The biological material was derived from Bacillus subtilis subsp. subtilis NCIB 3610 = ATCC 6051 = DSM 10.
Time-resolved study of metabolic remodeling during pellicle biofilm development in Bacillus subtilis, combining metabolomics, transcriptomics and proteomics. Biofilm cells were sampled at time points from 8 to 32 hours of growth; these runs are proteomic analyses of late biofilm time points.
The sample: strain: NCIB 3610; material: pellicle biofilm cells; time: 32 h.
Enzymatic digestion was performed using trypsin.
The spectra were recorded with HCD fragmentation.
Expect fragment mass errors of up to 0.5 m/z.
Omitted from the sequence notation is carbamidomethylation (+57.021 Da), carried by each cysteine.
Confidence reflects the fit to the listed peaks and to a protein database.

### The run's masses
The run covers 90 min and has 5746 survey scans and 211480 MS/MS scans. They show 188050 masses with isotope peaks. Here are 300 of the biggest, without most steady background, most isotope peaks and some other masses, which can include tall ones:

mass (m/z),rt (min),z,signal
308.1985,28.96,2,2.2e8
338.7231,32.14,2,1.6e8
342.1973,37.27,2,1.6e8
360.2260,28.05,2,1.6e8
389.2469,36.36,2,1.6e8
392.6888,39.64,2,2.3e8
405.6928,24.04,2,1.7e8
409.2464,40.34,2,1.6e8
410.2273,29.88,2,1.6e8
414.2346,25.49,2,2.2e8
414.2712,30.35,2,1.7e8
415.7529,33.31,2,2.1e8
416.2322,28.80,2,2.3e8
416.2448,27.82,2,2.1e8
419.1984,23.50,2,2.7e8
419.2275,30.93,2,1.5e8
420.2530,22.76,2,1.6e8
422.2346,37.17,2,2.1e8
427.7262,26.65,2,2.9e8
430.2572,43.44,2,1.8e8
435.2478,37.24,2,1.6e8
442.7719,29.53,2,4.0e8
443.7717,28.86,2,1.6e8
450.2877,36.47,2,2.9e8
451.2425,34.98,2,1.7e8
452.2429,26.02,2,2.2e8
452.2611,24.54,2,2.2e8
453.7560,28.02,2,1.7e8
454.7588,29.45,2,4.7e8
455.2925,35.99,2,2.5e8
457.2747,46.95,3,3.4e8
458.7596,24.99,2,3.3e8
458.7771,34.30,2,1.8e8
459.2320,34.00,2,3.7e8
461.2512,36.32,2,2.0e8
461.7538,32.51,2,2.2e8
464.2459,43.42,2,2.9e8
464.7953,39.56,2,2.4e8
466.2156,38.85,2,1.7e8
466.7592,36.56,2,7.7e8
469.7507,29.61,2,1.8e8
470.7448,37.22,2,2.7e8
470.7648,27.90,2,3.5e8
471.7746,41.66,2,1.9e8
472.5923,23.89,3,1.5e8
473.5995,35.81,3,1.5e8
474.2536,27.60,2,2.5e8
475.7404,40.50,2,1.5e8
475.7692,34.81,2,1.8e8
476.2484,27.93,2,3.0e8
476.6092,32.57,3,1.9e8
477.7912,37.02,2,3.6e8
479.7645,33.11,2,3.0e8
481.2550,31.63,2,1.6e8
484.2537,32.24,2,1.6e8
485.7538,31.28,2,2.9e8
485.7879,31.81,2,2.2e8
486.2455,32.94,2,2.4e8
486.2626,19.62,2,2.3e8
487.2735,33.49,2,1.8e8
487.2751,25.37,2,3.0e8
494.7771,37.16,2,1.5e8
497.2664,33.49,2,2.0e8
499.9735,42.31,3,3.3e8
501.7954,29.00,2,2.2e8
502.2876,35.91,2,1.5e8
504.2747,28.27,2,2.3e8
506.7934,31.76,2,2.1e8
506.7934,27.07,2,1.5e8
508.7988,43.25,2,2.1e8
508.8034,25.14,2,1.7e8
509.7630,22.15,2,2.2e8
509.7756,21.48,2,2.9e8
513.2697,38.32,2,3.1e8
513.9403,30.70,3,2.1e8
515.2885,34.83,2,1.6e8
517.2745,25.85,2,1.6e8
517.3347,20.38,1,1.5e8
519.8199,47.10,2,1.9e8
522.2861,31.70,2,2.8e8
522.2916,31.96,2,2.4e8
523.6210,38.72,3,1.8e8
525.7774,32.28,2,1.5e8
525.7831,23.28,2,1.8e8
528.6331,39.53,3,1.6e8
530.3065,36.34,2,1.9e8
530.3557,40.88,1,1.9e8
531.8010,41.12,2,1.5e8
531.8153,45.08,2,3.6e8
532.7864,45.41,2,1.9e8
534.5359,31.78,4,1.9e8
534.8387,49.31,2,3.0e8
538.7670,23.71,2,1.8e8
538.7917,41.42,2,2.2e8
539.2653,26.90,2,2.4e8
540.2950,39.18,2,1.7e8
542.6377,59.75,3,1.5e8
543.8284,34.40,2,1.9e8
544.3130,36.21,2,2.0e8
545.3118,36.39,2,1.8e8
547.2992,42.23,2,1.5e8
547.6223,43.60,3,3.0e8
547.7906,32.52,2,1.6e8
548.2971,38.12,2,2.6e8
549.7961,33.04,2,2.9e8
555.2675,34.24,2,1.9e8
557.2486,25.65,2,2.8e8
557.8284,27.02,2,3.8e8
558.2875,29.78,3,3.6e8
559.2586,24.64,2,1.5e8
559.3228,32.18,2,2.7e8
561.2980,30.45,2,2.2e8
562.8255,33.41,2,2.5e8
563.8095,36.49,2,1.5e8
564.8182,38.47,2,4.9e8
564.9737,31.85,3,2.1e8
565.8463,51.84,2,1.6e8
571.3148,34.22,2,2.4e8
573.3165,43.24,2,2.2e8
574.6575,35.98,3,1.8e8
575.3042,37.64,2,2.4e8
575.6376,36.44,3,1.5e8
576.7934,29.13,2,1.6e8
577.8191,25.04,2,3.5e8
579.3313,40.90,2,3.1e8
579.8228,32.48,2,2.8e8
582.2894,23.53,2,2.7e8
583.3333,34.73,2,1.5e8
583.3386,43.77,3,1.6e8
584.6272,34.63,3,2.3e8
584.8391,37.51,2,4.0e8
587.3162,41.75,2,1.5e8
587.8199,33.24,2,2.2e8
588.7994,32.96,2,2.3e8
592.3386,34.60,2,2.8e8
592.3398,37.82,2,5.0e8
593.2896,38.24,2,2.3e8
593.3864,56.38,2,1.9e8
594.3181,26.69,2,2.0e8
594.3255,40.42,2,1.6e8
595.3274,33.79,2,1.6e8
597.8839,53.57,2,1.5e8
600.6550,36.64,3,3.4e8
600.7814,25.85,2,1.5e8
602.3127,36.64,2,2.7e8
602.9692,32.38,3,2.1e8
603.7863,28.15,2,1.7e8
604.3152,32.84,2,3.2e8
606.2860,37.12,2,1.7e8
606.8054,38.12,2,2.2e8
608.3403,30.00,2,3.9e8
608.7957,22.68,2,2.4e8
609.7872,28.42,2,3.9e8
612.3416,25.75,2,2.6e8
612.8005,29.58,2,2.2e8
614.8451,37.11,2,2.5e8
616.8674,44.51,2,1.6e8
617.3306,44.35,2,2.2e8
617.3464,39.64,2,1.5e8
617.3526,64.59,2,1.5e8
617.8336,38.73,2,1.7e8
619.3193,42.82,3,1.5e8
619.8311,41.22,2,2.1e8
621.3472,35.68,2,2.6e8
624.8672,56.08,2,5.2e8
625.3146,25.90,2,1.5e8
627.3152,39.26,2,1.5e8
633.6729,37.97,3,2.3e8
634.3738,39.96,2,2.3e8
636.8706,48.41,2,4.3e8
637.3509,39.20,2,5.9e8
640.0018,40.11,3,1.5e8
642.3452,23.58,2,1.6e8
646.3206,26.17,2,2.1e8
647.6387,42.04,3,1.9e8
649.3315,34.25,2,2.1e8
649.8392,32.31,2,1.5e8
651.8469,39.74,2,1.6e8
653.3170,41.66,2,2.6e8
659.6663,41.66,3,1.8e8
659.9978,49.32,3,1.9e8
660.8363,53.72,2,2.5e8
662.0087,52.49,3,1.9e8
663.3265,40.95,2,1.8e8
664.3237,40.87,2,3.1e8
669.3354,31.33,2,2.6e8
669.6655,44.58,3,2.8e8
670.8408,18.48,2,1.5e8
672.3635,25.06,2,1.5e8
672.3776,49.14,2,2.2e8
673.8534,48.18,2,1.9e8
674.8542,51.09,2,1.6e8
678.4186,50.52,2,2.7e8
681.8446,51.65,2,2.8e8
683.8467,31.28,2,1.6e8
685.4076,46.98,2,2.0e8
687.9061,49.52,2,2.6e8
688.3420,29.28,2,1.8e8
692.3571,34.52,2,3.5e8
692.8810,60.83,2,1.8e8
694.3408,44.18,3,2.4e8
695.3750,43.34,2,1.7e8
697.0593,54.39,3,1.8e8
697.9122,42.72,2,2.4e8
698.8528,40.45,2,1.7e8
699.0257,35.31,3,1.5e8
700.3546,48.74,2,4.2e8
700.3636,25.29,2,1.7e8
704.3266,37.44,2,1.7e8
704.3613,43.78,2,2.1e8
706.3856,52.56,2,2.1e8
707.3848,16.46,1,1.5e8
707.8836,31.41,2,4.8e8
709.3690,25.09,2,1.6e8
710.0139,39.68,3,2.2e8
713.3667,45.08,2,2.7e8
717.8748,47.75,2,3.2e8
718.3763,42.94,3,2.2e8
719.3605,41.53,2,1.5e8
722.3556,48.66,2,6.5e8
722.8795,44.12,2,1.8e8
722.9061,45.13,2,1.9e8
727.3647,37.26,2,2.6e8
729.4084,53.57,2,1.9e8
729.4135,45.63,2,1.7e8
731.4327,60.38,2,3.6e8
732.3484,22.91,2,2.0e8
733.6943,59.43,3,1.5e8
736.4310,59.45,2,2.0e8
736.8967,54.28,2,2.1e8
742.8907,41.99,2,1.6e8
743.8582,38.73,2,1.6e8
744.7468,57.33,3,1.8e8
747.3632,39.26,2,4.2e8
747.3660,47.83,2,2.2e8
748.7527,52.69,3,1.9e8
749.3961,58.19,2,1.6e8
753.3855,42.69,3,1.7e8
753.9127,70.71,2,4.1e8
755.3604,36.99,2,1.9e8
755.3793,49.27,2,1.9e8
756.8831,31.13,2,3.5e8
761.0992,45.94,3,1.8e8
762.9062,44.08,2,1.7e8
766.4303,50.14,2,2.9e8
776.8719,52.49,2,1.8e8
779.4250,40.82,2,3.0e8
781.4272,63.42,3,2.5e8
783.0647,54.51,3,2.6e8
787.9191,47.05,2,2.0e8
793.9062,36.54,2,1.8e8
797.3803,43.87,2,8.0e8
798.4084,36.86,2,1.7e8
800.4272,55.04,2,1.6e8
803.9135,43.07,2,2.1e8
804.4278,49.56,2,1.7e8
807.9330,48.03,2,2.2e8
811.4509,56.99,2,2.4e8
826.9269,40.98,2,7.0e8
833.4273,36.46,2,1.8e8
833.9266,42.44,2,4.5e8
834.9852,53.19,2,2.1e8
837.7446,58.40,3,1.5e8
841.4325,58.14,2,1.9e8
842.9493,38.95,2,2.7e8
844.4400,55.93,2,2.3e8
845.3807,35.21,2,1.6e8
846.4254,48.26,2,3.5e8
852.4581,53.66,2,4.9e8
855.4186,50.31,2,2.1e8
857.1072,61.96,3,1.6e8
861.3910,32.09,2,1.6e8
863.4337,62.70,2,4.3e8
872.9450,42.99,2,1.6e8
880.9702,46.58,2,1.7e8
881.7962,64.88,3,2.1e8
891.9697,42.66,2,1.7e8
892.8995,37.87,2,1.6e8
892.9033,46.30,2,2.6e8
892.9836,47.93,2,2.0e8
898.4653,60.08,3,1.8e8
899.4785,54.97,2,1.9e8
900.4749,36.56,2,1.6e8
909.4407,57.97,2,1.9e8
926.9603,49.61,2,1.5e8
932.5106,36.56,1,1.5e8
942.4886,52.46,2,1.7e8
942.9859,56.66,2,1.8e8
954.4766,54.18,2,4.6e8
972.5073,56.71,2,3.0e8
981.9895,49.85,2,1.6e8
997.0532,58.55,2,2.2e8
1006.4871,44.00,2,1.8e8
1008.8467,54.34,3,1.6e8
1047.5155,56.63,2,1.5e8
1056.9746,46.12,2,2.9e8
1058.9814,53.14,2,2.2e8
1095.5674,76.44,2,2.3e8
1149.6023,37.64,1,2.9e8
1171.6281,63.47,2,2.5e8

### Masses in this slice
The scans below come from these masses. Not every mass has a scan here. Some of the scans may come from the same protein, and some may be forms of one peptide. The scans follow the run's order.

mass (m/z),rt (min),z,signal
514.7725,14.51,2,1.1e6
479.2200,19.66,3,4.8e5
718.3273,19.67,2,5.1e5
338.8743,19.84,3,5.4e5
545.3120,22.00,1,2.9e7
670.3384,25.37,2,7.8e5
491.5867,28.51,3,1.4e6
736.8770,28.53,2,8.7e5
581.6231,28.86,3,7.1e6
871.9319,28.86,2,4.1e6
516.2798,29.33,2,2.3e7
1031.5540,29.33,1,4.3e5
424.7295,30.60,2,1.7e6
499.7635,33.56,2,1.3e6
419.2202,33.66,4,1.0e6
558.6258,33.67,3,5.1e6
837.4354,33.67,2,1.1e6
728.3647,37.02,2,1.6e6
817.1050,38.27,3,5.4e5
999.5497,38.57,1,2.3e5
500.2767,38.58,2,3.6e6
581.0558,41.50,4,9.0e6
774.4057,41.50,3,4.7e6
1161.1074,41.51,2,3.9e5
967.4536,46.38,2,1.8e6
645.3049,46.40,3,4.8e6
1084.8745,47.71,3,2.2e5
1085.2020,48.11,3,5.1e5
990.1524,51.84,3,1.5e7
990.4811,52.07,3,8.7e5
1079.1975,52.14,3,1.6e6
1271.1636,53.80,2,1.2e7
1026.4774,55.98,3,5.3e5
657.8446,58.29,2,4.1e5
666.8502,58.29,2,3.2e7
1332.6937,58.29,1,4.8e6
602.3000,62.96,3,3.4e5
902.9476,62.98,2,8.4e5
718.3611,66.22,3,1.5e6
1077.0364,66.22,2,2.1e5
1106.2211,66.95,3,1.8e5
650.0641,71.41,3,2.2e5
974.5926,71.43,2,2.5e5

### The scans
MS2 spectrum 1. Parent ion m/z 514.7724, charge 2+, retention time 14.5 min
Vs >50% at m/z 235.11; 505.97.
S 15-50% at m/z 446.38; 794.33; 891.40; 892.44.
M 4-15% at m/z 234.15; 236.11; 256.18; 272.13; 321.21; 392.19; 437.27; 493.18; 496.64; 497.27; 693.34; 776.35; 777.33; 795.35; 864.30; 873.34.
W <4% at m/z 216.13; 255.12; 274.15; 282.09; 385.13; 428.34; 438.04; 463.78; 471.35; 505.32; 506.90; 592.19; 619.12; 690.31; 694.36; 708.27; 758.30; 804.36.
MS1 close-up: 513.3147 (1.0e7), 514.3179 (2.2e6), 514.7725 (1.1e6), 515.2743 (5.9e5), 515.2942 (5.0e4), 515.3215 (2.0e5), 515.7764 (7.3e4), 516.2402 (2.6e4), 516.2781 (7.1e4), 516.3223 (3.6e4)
Proposed peptides:
1. HPTTVTASSK	99%
Labelled peaks: 216.13 y2-H2O, 234.15 y2, 235.11 b2, 321.21 y3, 392.19 y4, 437.27 b4, 446.38 y9++, 493.18 y5, 505.97 parent-H2O++, 690.31 b7-H2O, 693.34 y7, 694.36 y7 iso1, 708.27 b7, 776.35 y8-H2O, 794.33 y8, 864.30 b9-H2O, 891.40 y9, 892.44 y9 iso1

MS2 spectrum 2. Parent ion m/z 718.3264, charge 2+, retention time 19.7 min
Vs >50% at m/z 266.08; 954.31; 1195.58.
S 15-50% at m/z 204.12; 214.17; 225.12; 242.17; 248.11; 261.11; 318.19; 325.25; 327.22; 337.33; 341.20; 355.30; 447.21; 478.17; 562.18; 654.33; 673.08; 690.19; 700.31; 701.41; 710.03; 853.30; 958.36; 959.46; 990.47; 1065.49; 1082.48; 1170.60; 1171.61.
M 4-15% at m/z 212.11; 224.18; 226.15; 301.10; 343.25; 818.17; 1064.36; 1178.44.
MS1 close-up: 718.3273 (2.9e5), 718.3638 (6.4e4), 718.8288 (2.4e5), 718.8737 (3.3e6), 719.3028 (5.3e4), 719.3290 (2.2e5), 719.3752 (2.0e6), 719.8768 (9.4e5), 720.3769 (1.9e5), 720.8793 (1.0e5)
Proposed peptides:
1. AGHPDPQDIEDNK	90%
Labelled peaks: 248.11 b3-H2O, 261.11 y2, 266.08 b3, 478.17 b5, 654.33 y11++, 818.17 b8, 958.36 y8, 959.46 y8 iso1, 1170.60 y10, 1171.61 y10 iso1

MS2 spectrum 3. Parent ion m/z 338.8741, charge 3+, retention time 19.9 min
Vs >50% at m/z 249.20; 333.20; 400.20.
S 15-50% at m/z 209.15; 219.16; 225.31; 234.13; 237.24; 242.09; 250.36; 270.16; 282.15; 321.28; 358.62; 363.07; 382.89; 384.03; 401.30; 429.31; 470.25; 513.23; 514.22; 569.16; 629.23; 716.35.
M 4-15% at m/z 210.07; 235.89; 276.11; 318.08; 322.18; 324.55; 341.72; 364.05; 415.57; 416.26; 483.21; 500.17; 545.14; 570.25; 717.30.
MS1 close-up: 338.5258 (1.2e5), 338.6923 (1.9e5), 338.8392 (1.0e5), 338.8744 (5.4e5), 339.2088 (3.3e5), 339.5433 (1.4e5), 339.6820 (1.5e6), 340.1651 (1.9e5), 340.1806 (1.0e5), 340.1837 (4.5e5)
Proposed peptides:
1. KAVFVHVSK	65%
Labelled peaks: 234.13 y2, 235.89 y4++, 282.15 b3-NH3, 333.20 y3, 341.72 b6++, 358.62 y6++, 470.25 y4, 716.35 y6, 717.30 y6 iso1

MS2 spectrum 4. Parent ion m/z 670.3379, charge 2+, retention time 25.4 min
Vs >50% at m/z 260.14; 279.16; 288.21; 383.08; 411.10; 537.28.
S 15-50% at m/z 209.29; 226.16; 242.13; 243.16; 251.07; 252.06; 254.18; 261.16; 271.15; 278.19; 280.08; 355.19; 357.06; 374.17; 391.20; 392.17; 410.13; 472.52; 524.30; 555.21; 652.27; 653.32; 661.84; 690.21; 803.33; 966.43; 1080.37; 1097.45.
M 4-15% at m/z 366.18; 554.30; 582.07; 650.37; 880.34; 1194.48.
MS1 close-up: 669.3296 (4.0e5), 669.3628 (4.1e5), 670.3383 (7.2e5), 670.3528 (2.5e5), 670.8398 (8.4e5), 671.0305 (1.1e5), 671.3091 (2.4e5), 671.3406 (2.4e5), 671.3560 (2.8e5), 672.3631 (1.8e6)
Proposed peptides:
1. KNGCTEIYNLK	99%
Labelled peaks: 226.16 b2-NH3, 242.13 y2-H2O, 243.16 b2 or y2-NH3, 260.14 y2, 357.06 y3-NH3, 374.17 y3, 537.28 y4, 650.37 y5, 690.21 b6, 803.33 b7, 880.34 y7, 966.43 b8, 1080.37 b9, 1097.45 y9, 1194.48 y10-NH3

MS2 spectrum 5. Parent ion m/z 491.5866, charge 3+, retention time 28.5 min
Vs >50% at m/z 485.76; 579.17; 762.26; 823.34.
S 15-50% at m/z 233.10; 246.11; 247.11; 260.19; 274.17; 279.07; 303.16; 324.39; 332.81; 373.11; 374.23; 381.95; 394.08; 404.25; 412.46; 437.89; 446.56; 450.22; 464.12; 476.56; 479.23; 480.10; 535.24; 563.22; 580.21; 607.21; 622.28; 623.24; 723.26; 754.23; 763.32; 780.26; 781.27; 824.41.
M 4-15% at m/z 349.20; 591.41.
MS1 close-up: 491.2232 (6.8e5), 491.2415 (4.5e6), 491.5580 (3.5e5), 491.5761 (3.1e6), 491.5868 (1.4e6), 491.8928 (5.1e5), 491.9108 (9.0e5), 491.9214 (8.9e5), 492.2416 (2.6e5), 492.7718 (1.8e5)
Proposed peptides:
1. QYVMKPYISSEK	98%
Labelled peaks: 274.17 b2-H2O, 412.46 y7++, 450.22 y4, 476.56 y8++, 485.76 parent-H2O+++, 563.22 y5, 591.41 y10++, 823.34 y7, 824.41 y7 iso1

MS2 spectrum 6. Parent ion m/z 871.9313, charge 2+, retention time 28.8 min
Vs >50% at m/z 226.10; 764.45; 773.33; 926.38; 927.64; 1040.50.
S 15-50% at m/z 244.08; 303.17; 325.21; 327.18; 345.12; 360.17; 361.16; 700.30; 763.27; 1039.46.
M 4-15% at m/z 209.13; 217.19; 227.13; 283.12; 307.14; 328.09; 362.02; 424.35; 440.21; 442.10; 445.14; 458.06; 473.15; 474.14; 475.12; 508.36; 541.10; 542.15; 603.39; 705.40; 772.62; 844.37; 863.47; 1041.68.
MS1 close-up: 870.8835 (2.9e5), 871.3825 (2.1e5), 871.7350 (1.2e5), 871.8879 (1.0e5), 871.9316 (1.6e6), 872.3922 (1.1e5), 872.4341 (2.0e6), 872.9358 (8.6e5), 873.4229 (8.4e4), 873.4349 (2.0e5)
Proposed peptides:
1. TDKPVYLYCQNSVR	99%
Labelled peaks: 217.19 b2, 327.18 b3-H2O, 345.12 b3, 361.16 y3, 362.02 y3 iso1, 424.35 b4-H2O, 442.10 b4, 458.06 y4-NH3, 475.12 y4, 541.10 b5, 603.39 y5, 700.30 y11++, 763.27 y6, 926.38 y7, 1039.46 y8

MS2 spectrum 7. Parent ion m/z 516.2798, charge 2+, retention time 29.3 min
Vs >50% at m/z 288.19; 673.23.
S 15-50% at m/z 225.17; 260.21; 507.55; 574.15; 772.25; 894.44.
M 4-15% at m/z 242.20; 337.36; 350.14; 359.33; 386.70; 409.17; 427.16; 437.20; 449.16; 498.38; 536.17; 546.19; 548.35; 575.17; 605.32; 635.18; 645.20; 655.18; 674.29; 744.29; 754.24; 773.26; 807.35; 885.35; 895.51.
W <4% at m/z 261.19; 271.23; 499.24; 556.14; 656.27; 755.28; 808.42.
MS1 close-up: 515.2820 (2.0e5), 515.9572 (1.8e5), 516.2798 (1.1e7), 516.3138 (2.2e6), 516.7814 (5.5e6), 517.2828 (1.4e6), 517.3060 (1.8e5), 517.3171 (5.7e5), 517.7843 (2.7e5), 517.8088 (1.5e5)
Proposed peptides:
1. HSSDFVVIK	99%
Labelled peaks: 225.17 b2, 242.20 y2-H2O, 260.21 y2, 359.33 y3, 409.17 b4-H2O, 427.16 b4, 507.55 parent-H2O++, 546.19 a5, 556.14 b5-H2O, 574.15 b5, 575.17 b5 iso1, 605.32 y5, 645.20 a6, 655.18 b6-H2O, 656.27 b6-H2O iso1, 673.23 b6, 674.29 b6 iso1, 744.29 a7, 754.24 b7-H2O, 755.28 b7-H2O iso1, 772.25 b7, 773.26 b7 iso1, 807.35 y7, 808.42 y7 iso1, 885.35 b8, 894.44 y8, 895.51 y8 iso1

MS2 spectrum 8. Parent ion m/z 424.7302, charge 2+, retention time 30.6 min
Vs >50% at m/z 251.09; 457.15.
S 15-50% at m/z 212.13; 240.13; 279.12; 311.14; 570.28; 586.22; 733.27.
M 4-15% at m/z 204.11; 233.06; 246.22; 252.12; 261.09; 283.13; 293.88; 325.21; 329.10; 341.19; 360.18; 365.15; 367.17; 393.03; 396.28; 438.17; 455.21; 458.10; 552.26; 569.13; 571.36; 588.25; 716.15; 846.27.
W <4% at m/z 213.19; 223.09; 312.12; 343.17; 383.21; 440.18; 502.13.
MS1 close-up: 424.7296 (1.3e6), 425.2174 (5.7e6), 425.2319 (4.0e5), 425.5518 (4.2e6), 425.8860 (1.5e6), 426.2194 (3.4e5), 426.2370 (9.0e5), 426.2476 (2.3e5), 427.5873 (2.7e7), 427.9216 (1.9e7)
Proposed peptides:
1. DYLPNVK	99%
Labelled peaks: 246.22 y2, 251.09 a2, 261.09 b2-H2O, 279.12 b2, 343.17 y3-NH3, 360.18 y3, 367.17 y6++, 440.18 y4-NH3, 457.15 y4, 458.10 y4 iso1, 552.26 y5-H2O, 570.28 y5, 571.36 y5 iso1, 586.22 b5-NH3, 733.27 y6

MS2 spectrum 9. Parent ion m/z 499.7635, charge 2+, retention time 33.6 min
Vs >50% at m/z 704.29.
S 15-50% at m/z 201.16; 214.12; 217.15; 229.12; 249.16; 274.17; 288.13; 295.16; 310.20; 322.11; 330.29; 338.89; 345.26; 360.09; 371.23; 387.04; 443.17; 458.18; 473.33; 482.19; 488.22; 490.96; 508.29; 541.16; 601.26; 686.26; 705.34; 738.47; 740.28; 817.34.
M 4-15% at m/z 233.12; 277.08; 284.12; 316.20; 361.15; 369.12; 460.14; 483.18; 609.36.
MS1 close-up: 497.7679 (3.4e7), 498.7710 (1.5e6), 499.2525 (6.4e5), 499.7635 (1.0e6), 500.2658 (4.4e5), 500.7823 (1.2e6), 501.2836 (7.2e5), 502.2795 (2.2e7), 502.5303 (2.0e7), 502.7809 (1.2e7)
Relative to scan 6, this peptide measures about 744.34 Da lighter. Recurring here: that scan's b2, b3 and b5. Moved by the same mass: scan 6's y8 to 295.16 (y2 here).
Proposed peptides:
1. TDKPVYLY	98%
Labelled peaks: 217.15 b2, 277.08 y2-H2O, 295.16 y2, 345.26 b3, 458.18 y3, 490.96 parent-H2O++, 541.16 b5, 686.26 b6-H2O, 704.29 b6, 705.34 b6 iso1, 817.34 b7

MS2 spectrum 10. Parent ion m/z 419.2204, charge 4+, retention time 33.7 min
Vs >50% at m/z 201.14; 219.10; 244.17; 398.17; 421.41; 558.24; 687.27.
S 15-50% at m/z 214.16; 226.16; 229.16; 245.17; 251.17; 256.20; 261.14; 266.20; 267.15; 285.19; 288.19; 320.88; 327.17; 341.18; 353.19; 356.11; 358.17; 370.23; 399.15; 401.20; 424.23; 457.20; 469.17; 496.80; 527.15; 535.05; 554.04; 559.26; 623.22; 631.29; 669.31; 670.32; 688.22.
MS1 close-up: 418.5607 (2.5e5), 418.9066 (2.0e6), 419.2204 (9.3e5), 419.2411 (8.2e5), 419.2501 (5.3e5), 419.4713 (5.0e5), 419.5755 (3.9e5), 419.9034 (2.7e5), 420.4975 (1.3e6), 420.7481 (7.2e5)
Proposed peptides:
1. ADLIHQINELHENK	95%
Labelled peaks: 261.14 y2, 320.88 y5++, 421.41 y10+++, 496.80 y12+++, 527.15 y4, 535.05 y13+++, 631.29 y10++

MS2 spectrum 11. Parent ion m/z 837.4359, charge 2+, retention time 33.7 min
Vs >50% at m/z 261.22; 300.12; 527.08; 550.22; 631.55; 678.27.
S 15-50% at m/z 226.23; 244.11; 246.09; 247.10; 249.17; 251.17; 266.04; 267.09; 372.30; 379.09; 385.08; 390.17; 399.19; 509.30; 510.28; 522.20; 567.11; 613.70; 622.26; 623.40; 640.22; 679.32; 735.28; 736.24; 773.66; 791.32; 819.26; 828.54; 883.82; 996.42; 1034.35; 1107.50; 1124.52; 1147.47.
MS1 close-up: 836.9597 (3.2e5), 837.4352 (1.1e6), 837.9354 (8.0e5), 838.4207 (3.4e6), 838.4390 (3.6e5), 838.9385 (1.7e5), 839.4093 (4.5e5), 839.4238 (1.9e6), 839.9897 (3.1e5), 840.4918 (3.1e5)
Same neutral mass as scan 10, at another charge and at about the same time. Shared peaks include scan 10's y2, y4 and y10++.
Proposed peptides:
1. ADLIHQINELHENK	99%
Labelled peaks: 244.11 y2-NH3, 261.22 y2, 300.12 b3, 385.08 a4, 390.17 y3, 522.20 a5, 527.08 y4, 550.22 b5, 622.26 y5-H2O or y10-H2O++, 631.55 y10++, 640.22 y5, 678.27 b6, 679.32 b6 iso1, 791.32 b7, 828.54 parent-H2O++, 996.42 y8, 1034.35 b9, 1124.52 y9, 1147.47 b10

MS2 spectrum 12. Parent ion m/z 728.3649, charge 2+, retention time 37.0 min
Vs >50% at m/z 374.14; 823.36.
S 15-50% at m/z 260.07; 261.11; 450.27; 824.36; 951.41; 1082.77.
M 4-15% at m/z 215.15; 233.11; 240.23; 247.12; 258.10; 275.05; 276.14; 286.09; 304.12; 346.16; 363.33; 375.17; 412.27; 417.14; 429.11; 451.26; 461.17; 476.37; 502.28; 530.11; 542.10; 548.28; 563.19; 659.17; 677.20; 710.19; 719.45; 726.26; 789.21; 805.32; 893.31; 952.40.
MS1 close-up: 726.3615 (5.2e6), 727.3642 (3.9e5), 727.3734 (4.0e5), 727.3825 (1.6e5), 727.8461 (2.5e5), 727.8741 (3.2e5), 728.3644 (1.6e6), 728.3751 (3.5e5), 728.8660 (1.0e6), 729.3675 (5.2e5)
Relative to scan 5, the neutral mass is about 17.02 Da lighter. The peaks in common include scan 5's y4, y5, y7, y7++ and y8++.
Proposed peptides:
1. [Gln->pyro-Glu]-QYVMKPYISSEK	99%
Labelled peaks: 247.12 a2, 258.10 b2-NH3 or y2-H2O, 275.05 b2, 276.14 y2, 346.16 a3 or y3-NH3, 363.33 y3, 374.14 b3, 375.17 b3 iso1, 412.27 y7++, 450.27 y4, 451.26 y4 iso1, 476.37 y8++, 563.19 y5, 719.45 parent-H2O++, 726.26 y6, 805.32 y7-H2O, 823.36 y7, 824.36 y7 iso1, 893.31 b7, 951.41 y8, 952.40 y8 iso1, 1082.77 y9

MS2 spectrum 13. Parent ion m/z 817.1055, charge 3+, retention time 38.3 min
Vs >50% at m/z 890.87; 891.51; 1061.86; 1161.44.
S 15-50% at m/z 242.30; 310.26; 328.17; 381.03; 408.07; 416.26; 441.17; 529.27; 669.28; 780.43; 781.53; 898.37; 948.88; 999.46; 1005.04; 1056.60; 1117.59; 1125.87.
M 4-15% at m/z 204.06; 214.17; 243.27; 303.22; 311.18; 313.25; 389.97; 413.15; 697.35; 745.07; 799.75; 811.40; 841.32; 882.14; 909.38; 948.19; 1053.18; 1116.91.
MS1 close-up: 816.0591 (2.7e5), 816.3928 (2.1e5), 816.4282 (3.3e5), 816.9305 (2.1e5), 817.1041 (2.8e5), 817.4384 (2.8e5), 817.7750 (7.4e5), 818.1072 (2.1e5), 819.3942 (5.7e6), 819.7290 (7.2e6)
Proposed peptides:
1. KAQLIDVREPNEFEGGHILGAR	99%
Labelled peaks: 303.22 y3, 310.26 b3-H2O, 328.17 b3, 413.15 a4, 416.26 y4, 441.17 b4, 529.27 y5, 669.28 b6, 697.35 b12++, 780.43 y8, 781.53 y8 iso1, 811.40 parent-H2O+++, 841.32 y15++, 882.14 y16-H2O++, 890.87 y16++, 909.38 y9, 948.88 y17++, 1005.04 y18++, 1056.60 y10, 1061.86 y19++, 1125.87 y20++, 1161.44 y21++

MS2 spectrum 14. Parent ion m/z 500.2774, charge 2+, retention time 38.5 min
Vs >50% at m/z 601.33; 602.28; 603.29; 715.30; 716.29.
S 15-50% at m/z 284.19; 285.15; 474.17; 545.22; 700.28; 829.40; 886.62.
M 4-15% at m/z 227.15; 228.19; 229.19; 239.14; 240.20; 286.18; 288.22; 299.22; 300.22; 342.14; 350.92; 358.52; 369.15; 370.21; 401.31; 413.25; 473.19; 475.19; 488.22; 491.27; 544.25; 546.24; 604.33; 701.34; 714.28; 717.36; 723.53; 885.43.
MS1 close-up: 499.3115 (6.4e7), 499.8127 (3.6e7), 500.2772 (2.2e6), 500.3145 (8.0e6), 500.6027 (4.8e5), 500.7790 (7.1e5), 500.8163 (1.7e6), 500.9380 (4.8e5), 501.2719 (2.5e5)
Proposed peptides:
1. GIEPDSLLR	90%
Labelled peaks: 288.22 y2, 300.22 b3, 350.92 y6++, 369.15 a4, 401.31 y3, 488.22 y4, 491.27 parent-H2O++, 603.29 y5, 604.33 y5 iso1, 700.28 y6, 701.34 y6 iso1, 829.40 y7

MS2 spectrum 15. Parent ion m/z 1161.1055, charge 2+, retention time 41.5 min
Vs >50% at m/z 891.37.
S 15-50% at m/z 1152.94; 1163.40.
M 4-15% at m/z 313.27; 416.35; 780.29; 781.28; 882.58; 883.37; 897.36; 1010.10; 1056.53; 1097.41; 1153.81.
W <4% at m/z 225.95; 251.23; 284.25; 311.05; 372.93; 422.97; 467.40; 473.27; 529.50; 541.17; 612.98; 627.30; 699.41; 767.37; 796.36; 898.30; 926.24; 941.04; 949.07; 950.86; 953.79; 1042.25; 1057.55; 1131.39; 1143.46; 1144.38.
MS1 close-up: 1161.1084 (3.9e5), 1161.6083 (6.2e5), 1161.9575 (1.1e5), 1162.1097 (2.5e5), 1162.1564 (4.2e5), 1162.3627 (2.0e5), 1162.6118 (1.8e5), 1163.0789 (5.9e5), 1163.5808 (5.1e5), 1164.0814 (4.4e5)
Relative to scan 13, the neutral mass is about 128.10 Da lighter. The peaks in common include scan 13's y4, y5, y8 and y10. Shifted by that mass: scan 13's b4 to 313.27 (b3 here), b6 to 541.17 (b5 here).
Proposed peptides:
1. AQLIDVREPNEFEGGHILGAR	90%
Labelled peaks: 313.27 b3, 416.35 y4, 529.50 y5, 541.17 b5, 780.29 y8, 781.28 y8 iso1, 796.36 b7, 891.37 y16++ or y9-H2O, 897.36 a8 or b16++, 1056.53 y10, 1057.55 y10 iso1, 1152.94 parent-NH3++

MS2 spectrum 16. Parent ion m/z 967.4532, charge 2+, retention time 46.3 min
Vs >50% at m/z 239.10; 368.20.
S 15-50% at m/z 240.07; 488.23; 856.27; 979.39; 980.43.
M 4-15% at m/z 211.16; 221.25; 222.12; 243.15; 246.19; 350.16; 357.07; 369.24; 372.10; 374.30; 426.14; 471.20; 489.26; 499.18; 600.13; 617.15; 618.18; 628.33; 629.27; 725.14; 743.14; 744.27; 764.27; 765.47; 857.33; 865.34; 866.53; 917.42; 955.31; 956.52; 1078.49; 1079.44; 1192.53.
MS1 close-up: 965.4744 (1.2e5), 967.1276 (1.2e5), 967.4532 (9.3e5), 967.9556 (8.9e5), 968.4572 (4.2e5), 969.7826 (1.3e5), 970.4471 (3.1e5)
Proposed peptides:
1. THEMEDLVNTFENQVK	99%
Labelled peaks: 211.16 a2, 221.25 b2-H2O, 239.10 b2, 246.19 y2, 350.16 b3-H2O, 357.07 y3-NH3, 368.20 b3, 369.24 b3 iso1, 374.30 y3, 471.20 a4 or y4-NH3, 488.23 y4, 499.18 b4, 617.15 y5, 628.33 b5, 725.14 b6-H2O, 743.14 b6, 764.27 y6, 856.27 b7, 865.34 y7, 955.31 b8, 979.39 y8, 1078.49 y9

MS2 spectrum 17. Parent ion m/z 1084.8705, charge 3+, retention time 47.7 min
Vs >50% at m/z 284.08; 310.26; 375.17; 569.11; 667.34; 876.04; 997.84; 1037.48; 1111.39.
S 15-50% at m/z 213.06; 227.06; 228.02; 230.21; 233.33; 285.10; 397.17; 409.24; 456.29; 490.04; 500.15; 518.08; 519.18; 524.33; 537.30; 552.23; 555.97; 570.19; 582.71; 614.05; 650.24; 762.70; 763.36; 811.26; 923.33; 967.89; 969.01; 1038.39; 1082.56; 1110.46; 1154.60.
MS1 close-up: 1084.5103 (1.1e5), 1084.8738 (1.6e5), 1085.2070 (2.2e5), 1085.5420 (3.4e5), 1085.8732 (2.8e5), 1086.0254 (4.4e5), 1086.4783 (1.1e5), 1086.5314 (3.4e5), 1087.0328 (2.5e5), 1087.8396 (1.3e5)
Proposed peptides:
1. QRGPIDGSWIYTQPEPYNINGETVQVYK	90%
Labelled peaks: 310.26 y2, 409.24 y3, 537.30 y4, 552.23 b5, 555.97 b10++, 667.34 b6, 811.26 b8, 876.04 y15++, 923.33 y8, 1037.48 y9, 1038.39 y9 iso1, 1082.56 a10, 1110.46 b10

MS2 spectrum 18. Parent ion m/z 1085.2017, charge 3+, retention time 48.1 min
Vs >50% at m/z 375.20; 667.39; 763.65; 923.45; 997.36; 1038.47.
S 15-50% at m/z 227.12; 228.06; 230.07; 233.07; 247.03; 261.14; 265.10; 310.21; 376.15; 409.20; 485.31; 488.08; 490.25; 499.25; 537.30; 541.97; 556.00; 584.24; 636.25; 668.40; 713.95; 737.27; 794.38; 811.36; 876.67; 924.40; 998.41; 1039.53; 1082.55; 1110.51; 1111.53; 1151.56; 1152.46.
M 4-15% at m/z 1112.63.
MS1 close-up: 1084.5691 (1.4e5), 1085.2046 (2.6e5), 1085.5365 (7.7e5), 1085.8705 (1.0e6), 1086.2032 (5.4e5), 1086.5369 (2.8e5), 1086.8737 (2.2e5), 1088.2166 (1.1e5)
Relative to scan 17, this peptide measures about 0.99 Da heavier. The peaks in common include that scan's b6, b8, b10, b10++, y2, y3, y4 and y8.
Proposed peptides:
1. QRGPIDGSWIYTQPEPYNIN[Deamidated]GETVQVYK	95%
Labelled peaks: 310.21 y2, 409.20 y3, 499.25 b9++, 537.30 y4, 556.00 b10++, 636.25 y5, 667.39 b6, 668.40 b6 iso1, 737.27 y6, 794.38 b8-NH3, 811.36 b8, 876.67 y15++, 923.45 y8, 924.40 y8 iso1, 997.36 b9, 998.41 b9 iso1, 1038.47 y9, 1039.53 y9 iso1, 1082.55 a10, 1110.51 b10, 1111.53 b10 iso1, 1151.56 y10, 1152.46 y10 iso1

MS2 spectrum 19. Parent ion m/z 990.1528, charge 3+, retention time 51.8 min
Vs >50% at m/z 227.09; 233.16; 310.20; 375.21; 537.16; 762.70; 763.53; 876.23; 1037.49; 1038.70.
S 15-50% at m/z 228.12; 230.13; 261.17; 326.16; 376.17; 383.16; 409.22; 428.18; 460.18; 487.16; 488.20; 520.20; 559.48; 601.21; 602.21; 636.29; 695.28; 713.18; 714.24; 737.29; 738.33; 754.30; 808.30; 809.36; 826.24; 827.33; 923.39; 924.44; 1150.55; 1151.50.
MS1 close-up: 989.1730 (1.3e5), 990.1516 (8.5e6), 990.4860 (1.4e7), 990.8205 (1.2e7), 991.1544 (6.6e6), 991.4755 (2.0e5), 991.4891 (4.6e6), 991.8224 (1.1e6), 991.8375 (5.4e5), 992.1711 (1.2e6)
Relative to scan 17, the neutral mass is about 284.15 Da lighter. The peaks in common include scan 17's y2, y3, y4, y8, y9 and y15++. Moved by the same mass: that scan's b6 to 383.16 (b4 here), b10 to 826.24 (b8 here).
Proposed peptides:
1. GPIDGSWIYTQPEPYNINGETVQVYK	99%
Labelled peaks: 310.20 y2, 383.16 b4, 409.22 y3, 520.20 y4-NH3, 537.16 y4, 636.29 y5, 695.28 b7-H2O, 713.18 b7, 737.29 y6, 754.30 y13-NH3++ or y13-H2O++, 762.70 y13++, 808.30 b8-H2O, 809.36 b8-H2O iso1, 826.24 b8, 876.23 y15++, 923.39 y8, 924.44 y8 iso1, 1037.49 y9, 1150.55 y10, 1151.50 y10 iso1

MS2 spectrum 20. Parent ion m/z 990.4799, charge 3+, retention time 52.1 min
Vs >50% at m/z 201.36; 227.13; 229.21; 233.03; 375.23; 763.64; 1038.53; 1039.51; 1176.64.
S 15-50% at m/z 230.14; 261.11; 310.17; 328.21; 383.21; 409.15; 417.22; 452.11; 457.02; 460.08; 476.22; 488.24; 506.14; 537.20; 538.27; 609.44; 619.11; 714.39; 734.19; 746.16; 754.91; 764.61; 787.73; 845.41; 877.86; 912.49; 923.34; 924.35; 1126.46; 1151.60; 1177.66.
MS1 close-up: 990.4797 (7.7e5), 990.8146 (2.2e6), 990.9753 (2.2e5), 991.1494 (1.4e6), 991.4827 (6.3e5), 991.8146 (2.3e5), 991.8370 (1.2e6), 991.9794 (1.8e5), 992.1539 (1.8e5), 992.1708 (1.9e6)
Relative to scan 19, the neutral mass is about 0.98 Da heavier. Shared peaks include scan 19's b4, y2, y3, y4 and y8.
Proposed peptides:
1. GPIDGSWIYTQPEPYNIN[Deamidated]GETVQVYK	80%
Labelled peaks: 310.17 y2, 383.21 b4, 409.15 y3, 537.20 y4, 763.64 y13++, 923.34 y8, 924.35 y8 iso1, 1038.53 y9, 1039.51 y9 iso1, 1151.60 y10

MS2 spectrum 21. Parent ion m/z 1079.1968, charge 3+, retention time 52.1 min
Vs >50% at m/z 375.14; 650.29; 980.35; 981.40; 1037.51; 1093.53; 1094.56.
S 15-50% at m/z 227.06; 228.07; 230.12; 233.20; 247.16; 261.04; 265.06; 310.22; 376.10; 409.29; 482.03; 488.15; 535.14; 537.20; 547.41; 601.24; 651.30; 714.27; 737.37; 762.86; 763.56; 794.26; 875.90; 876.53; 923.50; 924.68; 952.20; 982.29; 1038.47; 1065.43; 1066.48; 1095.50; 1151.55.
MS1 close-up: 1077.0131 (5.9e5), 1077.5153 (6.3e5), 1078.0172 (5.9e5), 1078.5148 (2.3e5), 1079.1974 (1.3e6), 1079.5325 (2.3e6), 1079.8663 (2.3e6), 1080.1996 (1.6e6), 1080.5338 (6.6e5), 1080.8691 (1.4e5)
Relative to scan 17, the neutral mass is about 17.02 Da lighter. Shared peaks include that scan's y2, y3, y4, y8, y9 and y15++. Shifted by that mass, divided by the ion's charge: scan 17's b5 to 535.14, b6 to 650.29, b8 to 794.26, b10 to 1093.53, b10++ to 547.41.
Proposed peptides:
1. [Gln->pyro-Glu]-QRGPIDGSWIYTQPEPYNINGETVQVYK	99%
Labelled peaks: 310.22 y2, 409.29 y3, 535.14 b5, 537.20 y4, 547.41 b10++, 650.29 b6, 651.30 b6 iso1, 714.27 y12++, 737.37 y6, 762.86 y13++, 794.26 b8, 875.90 y15++, 923.50 y8, 980.35 b9, 981.40 b9 iso1, 1037.51 y9, 1038.47 y9 iso1, 1093.53 b10

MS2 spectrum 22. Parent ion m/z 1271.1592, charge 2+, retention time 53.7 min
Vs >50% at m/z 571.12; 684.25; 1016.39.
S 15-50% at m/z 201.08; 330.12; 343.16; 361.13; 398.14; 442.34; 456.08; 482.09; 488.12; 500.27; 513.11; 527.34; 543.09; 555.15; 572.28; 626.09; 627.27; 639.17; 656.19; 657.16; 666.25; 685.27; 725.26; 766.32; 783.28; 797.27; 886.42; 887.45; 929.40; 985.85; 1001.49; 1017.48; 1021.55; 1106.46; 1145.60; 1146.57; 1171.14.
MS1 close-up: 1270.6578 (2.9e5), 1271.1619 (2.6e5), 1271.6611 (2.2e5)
Proposed peptides: unidentified

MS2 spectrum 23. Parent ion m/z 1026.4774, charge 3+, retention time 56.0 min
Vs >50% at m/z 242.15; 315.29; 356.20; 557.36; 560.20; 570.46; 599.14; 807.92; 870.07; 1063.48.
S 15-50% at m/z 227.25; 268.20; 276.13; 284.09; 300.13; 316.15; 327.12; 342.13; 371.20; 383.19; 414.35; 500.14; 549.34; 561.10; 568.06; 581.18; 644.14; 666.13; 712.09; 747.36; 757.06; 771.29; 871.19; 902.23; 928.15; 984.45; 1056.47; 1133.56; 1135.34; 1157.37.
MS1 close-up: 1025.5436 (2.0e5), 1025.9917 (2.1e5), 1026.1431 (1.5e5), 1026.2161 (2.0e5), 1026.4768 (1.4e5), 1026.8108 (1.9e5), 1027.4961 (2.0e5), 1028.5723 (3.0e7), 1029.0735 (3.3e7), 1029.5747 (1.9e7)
Proposed peptides: not identified

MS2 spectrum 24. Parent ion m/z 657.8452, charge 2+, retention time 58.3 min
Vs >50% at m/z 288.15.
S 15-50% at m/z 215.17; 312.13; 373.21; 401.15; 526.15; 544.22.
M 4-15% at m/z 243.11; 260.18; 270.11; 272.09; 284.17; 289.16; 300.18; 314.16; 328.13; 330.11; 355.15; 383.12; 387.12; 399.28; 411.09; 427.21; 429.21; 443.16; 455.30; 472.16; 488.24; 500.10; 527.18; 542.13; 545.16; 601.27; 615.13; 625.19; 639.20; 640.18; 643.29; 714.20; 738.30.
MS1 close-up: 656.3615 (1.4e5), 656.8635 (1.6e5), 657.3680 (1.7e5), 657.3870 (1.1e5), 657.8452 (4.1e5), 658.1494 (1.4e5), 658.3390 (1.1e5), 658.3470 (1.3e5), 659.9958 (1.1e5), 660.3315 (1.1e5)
Proposed peptides:
1. TGEIVDVIDTIAS[Dehydrated]	45%
2. TGEIVDVIDT[Dehydrated]IAS	35%
3. TGEIVDVID[Dehydrated]TIAS	5%
Labelled peaks (top candidate): 260.18 a3, 270.11 b3-H2O, 272.09 y3, 288.15 b3, 355.15 y4-H2O, 373.21 y4, 383.12 b4-H2O, 401.15 b4, 472.16 a5, 488.24 y5, 500.10 b5, 601.27 y6, 615.13 b6, 714.20 b7

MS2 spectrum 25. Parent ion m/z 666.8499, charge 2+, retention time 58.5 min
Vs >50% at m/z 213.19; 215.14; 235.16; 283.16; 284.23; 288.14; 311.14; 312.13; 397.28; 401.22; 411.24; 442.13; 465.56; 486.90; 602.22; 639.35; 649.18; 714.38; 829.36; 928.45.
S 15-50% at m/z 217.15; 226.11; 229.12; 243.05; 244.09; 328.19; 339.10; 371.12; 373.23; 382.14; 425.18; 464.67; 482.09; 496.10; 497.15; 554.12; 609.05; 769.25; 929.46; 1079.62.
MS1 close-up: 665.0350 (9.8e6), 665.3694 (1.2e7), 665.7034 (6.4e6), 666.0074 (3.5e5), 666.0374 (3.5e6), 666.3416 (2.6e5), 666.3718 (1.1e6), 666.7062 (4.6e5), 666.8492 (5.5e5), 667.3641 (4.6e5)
Proposed peptides:
1. TGEIVDVIDTIAS	85%
Labelled peaks: 288.14 b3, 401.22 b4, 714.38 b7

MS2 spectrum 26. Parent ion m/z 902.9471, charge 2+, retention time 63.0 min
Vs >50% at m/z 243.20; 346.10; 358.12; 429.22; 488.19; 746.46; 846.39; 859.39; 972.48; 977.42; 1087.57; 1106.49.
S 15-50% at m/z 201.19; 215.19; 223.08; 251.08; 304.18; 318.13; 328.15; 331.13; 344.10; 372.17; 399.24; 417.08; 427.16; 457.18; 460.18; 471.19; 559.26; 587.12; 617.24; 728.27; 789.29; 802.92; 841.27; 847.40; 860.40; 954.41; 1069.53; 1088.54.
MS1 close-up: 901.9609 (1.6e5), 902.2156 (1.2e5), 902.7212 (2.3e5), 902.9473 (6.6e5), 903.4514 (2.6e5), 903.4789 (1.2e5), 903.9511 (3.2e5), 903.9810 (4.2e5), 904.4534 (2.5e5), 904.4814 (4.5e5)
Proposed peptides:
1. LEDVLEEMGMVVEGVR	99%
Labelled peaks: 215.19 a2, 243.20 b2, 331.13 y3, 358.12 b3, 429.22 a4, 457.18 b4, 460.18 y4, 559.26 y5, 789.29 y7, 846.39 y8, 847.40 y8 iso1, 977.42 y9, 1106.49 y10

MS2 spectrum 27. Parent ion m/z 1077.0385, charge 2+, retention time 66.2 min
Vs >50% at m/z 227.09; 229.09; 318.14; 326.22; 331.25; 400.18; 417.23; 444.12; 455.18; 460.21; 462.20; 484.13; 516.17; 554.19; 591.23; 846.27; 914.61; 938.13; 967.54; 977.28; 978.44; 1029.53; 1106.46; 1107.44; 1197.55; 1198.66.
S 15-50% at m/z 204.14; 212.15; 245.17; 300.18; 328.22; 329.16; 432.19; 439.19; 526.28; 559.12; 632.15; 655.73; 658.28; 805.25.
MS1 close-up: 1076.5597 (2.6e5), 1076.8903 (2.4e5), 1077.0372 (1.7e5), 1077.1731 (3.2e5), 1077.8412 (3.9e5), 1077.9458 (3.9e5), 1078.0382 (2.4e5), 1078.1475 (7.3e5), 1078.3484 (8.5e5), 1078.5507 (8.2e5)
Against scan 26, the neutral mass is about 348.18 Da heavier. Recurring here: scan 26's y3, y4, y5, y9 and y10. Shifted by that mass: scan 26's b2 to 591.23 (b5 here), b4 to 805.25 (b7 here).
Proposed peptides:
1. GYKLEDVLEEMGMVVEGVR	99%
Labelled peaks: 331.25 y3, 460.21 y4, 462.20 b4, 559.12 y5, 591.23 b5, 658.28 y6, 805.25 b7, 846.27 y8 or y15++, 977.28 y9, 1106.46 y10

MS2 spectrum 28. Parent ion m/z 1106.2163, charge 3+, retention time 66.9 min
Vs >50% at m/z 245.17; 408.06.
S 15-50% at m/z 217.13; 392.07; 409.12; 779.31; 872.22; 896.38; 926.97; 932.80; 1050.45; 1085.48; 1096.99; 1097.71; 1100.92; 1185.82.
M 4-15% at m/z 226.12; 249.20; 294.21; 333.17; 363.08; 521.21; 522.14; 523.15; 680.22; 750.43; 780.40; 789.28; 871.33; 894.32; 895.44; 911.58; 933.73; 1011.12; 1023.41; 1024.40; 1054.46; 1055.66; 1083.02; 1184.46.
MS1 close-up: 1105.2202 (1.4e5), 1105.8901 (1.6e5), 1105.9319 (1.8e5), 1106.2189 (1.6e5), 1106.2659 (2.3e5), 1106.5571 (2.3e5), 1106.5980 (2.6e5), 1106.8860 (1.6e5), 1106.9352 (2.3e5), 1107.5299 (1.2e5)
Proposed peptides: unidentified

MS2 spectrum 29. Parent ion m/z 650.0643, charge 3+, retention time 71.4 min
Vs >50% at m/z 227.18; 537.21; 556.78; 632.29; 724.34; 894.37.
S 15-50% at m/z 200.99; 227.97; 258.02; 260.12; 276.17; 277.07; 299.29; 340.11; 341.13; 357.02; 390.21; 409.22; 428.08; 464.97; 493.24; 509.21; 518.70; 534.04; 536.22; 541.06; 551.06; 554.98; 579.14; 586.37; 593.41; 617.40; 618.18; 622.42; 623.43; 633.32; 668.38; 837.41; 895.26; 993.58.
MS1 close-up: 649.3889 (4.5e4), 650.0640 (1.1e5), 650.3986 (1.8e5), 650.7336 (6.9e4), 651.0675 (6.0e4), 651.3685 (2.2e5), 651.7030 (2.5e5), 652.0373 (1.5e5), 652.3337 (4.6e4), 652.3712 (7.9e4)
Proposed peptides:
1. LLLSGLAVSTVGITSYLLK	99%
Labelled peaks: 227.18 b2, 260.12 y2, 299.29 b6++, 340.11 b3, 409.22 b4-H2O, 428.08 b9++, 518.70 b11-H2O++, 536.22 y4, 556.78 b12++, 668.38 b7, 724.34 y6, 837.41 y7, 894.37 y8, 895.26 y8 iso1, 993.58 y9

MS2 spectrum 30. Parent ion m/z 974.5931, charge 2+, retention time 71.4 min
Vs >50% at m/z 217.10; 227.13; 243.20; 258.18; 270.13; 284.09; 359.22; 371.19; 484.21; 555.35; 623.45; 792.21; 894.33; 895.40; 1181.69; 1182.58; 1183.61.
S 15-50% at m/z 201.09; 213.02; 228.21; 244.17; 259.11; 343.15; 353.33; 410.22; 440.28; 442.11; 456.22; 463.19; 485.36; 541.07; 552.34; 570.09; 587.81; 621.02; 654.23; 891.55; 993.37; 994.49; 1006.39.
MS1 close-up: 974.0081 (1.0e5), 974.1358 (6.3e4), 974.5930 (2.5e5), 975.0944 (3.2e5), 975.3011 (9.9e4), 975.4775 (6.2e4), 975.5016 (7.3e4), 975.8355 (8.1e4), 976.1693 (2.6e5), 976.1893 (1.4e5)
The same neutral mass as scan 29, in a different charge state and at about the same time. Recurring here: that scan's b2, y8 and y9.
Proposed peptides:
1. LLLSGLAVSTVGITSYLLK	75%
Labelled peaks: 227.13 b2, 484.21 b5, 623.45 y5, 894.33 y8, 895.40 y8 iso1, 993.37 y9, 1181.69 y11, 1182.58 y11 iso1

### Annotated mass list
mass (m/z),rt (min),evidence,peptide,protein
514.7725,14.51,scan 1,HPTTVTASSK,gpsA
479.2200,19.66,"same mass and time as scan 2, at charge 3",AGHPDPQDIEDNK,ybyB
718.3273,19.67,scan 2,AGHPDPQDIEDNK,ybyB
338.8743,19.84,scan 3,KAVFVHVSK (uncertain),"gpsA, if the peptide is right"
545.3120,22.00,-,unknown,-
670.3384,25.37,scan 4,KNGCTEIYNLK,yqhL
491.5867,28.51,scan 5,QYVMKPYISSEK,ytzB
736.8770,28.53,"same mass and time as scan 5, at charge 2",QYVMKPYISSEK,ytzB
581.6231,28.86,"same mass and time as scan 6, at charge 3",TDKPVYLYCQNSVR,yqhL
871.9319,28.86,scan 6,TDKPVYLYCQNSVR,yqhL
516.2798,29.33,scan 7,HSSDFVVIK,mtrB
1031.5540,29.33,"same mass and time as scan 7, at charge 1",HSSDFVVIK,mtrB
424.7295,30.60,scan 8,DYLPNVK,gpsA
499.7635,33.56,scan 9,TDKPVYLY,yqhL
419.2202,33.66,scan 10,ADLIHQINELHENK,gpsA
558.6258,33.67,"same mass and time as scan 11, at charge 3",ADLIHQINELHENK,gpsA
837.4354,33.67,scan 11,ADLIHQINELHENK,gpsA
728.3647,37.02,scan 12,[Gln->pyro-Glu]-QYVMKPYISSEK,ytzB
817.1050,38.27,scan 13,KAQLIDVREPNEFEGGHILGAR,yqhL
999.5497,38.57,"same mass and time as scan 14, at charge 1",GIEPDSLLR,gpsA
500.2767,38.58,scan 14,GIEPDSLLR,gpsA
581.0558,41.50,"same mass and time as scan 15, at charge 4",AQLIDVREPNEFEGGHILGAR,yqhL
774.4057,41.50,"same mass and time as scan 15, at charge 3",AQLIDVREPNEFEGGHILGAR,yqhL
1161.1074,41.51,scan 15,AQLIDVREPNEFEGGHILGAR,yqhL
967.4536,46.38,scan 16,THEMEDLVNTFENQVK,gpsA
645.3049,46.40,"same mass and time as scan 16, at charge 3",THEMEDLVNTFENQVK,gpsA
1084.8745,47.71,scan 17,QRGPIDGSWIYTQPEPYNINGETVQVYK,ytzB
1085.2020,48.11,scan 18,QRGPIDGSWIYTQPEPYNIN[Deamidated]GETVQVYK,ytzB
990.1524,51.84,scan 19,GPIDGSWIYTQPEPYNINGETVQVYK,ytzB
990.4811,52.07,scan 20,GPIDGSWIYTQPEPYNIN[Deamidated]GETVQVYK (uncertain),"ytzB, if the peptide is right"
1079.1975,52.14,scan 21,[Gln->pyro-Glu]-QRGPIDGSWIYTQPEPYNINGETVQVYK,ytzB
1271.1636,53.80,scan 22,unknown,-
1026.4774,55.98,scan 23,unknown,-
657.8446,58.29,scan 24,TGEIVDVIDTIAS[Dehydrated] (site uncertain),ytzB
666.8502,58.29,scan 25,TGEIVDVIDTIAS,ytzB
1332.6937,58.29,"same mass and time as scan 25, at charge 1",TGEIVDVIDTIAS,ytzB
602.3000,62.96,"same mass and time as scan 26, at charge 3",LEDVLEEMGMVVEGVR,gpsA
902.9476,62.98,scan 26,LEDVLEEMGMVVEGVR,gpsA
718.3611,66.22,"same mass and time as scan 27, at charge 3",GYKLEDVLEEMGMVVEGVR,gpsA
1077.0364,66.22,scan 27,GYKLEDVLEEMGMVVEGVR,gpsA
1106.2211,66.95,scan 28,unknown,-
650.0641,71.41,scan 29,LLLSGLAVSTVGITSYLLK,ybyB
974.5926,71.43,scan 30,LLLSGLAVSTVGITSYLLK (uncertain),"ybyB, if the peptide is right"

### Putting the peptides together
- Scans 1, 8, 10, 11, 14, 16, 26 and 27: 7 peptides of Glycerol-3-phosphate dehydrogenase [NAD(P)+] (gpsA, P46919). These scans cover residues 34-54, 107-115, 148-157, 267-285 and 330-345 of its 345 residues. Scan 3 may belong here too.
- Scans 2 and 29: 2 peptides of Uncharacterized protein YbyB (ybyB, O31441). These scans cover residues 5-23 and 56-68 of its 86 residues. Scan 30 may belong here too.
- Scans 4, 6, 9, 13 and 15: 5 peptides of Uncharacterized protein YqhL (yqhL, P54510). These scans cover residues 42-63, 79-92 and 102-112 of its 126 residues.
- Scans 5, 12, 17, 18, 19, 21, 24 and 25: 4 peptides of Uncharacterized protein YtzB (ytzB, O32065). These scans cover residues 22-33, 44-71 and 93-105 of its 105 residues. Scan 20 may belong here too.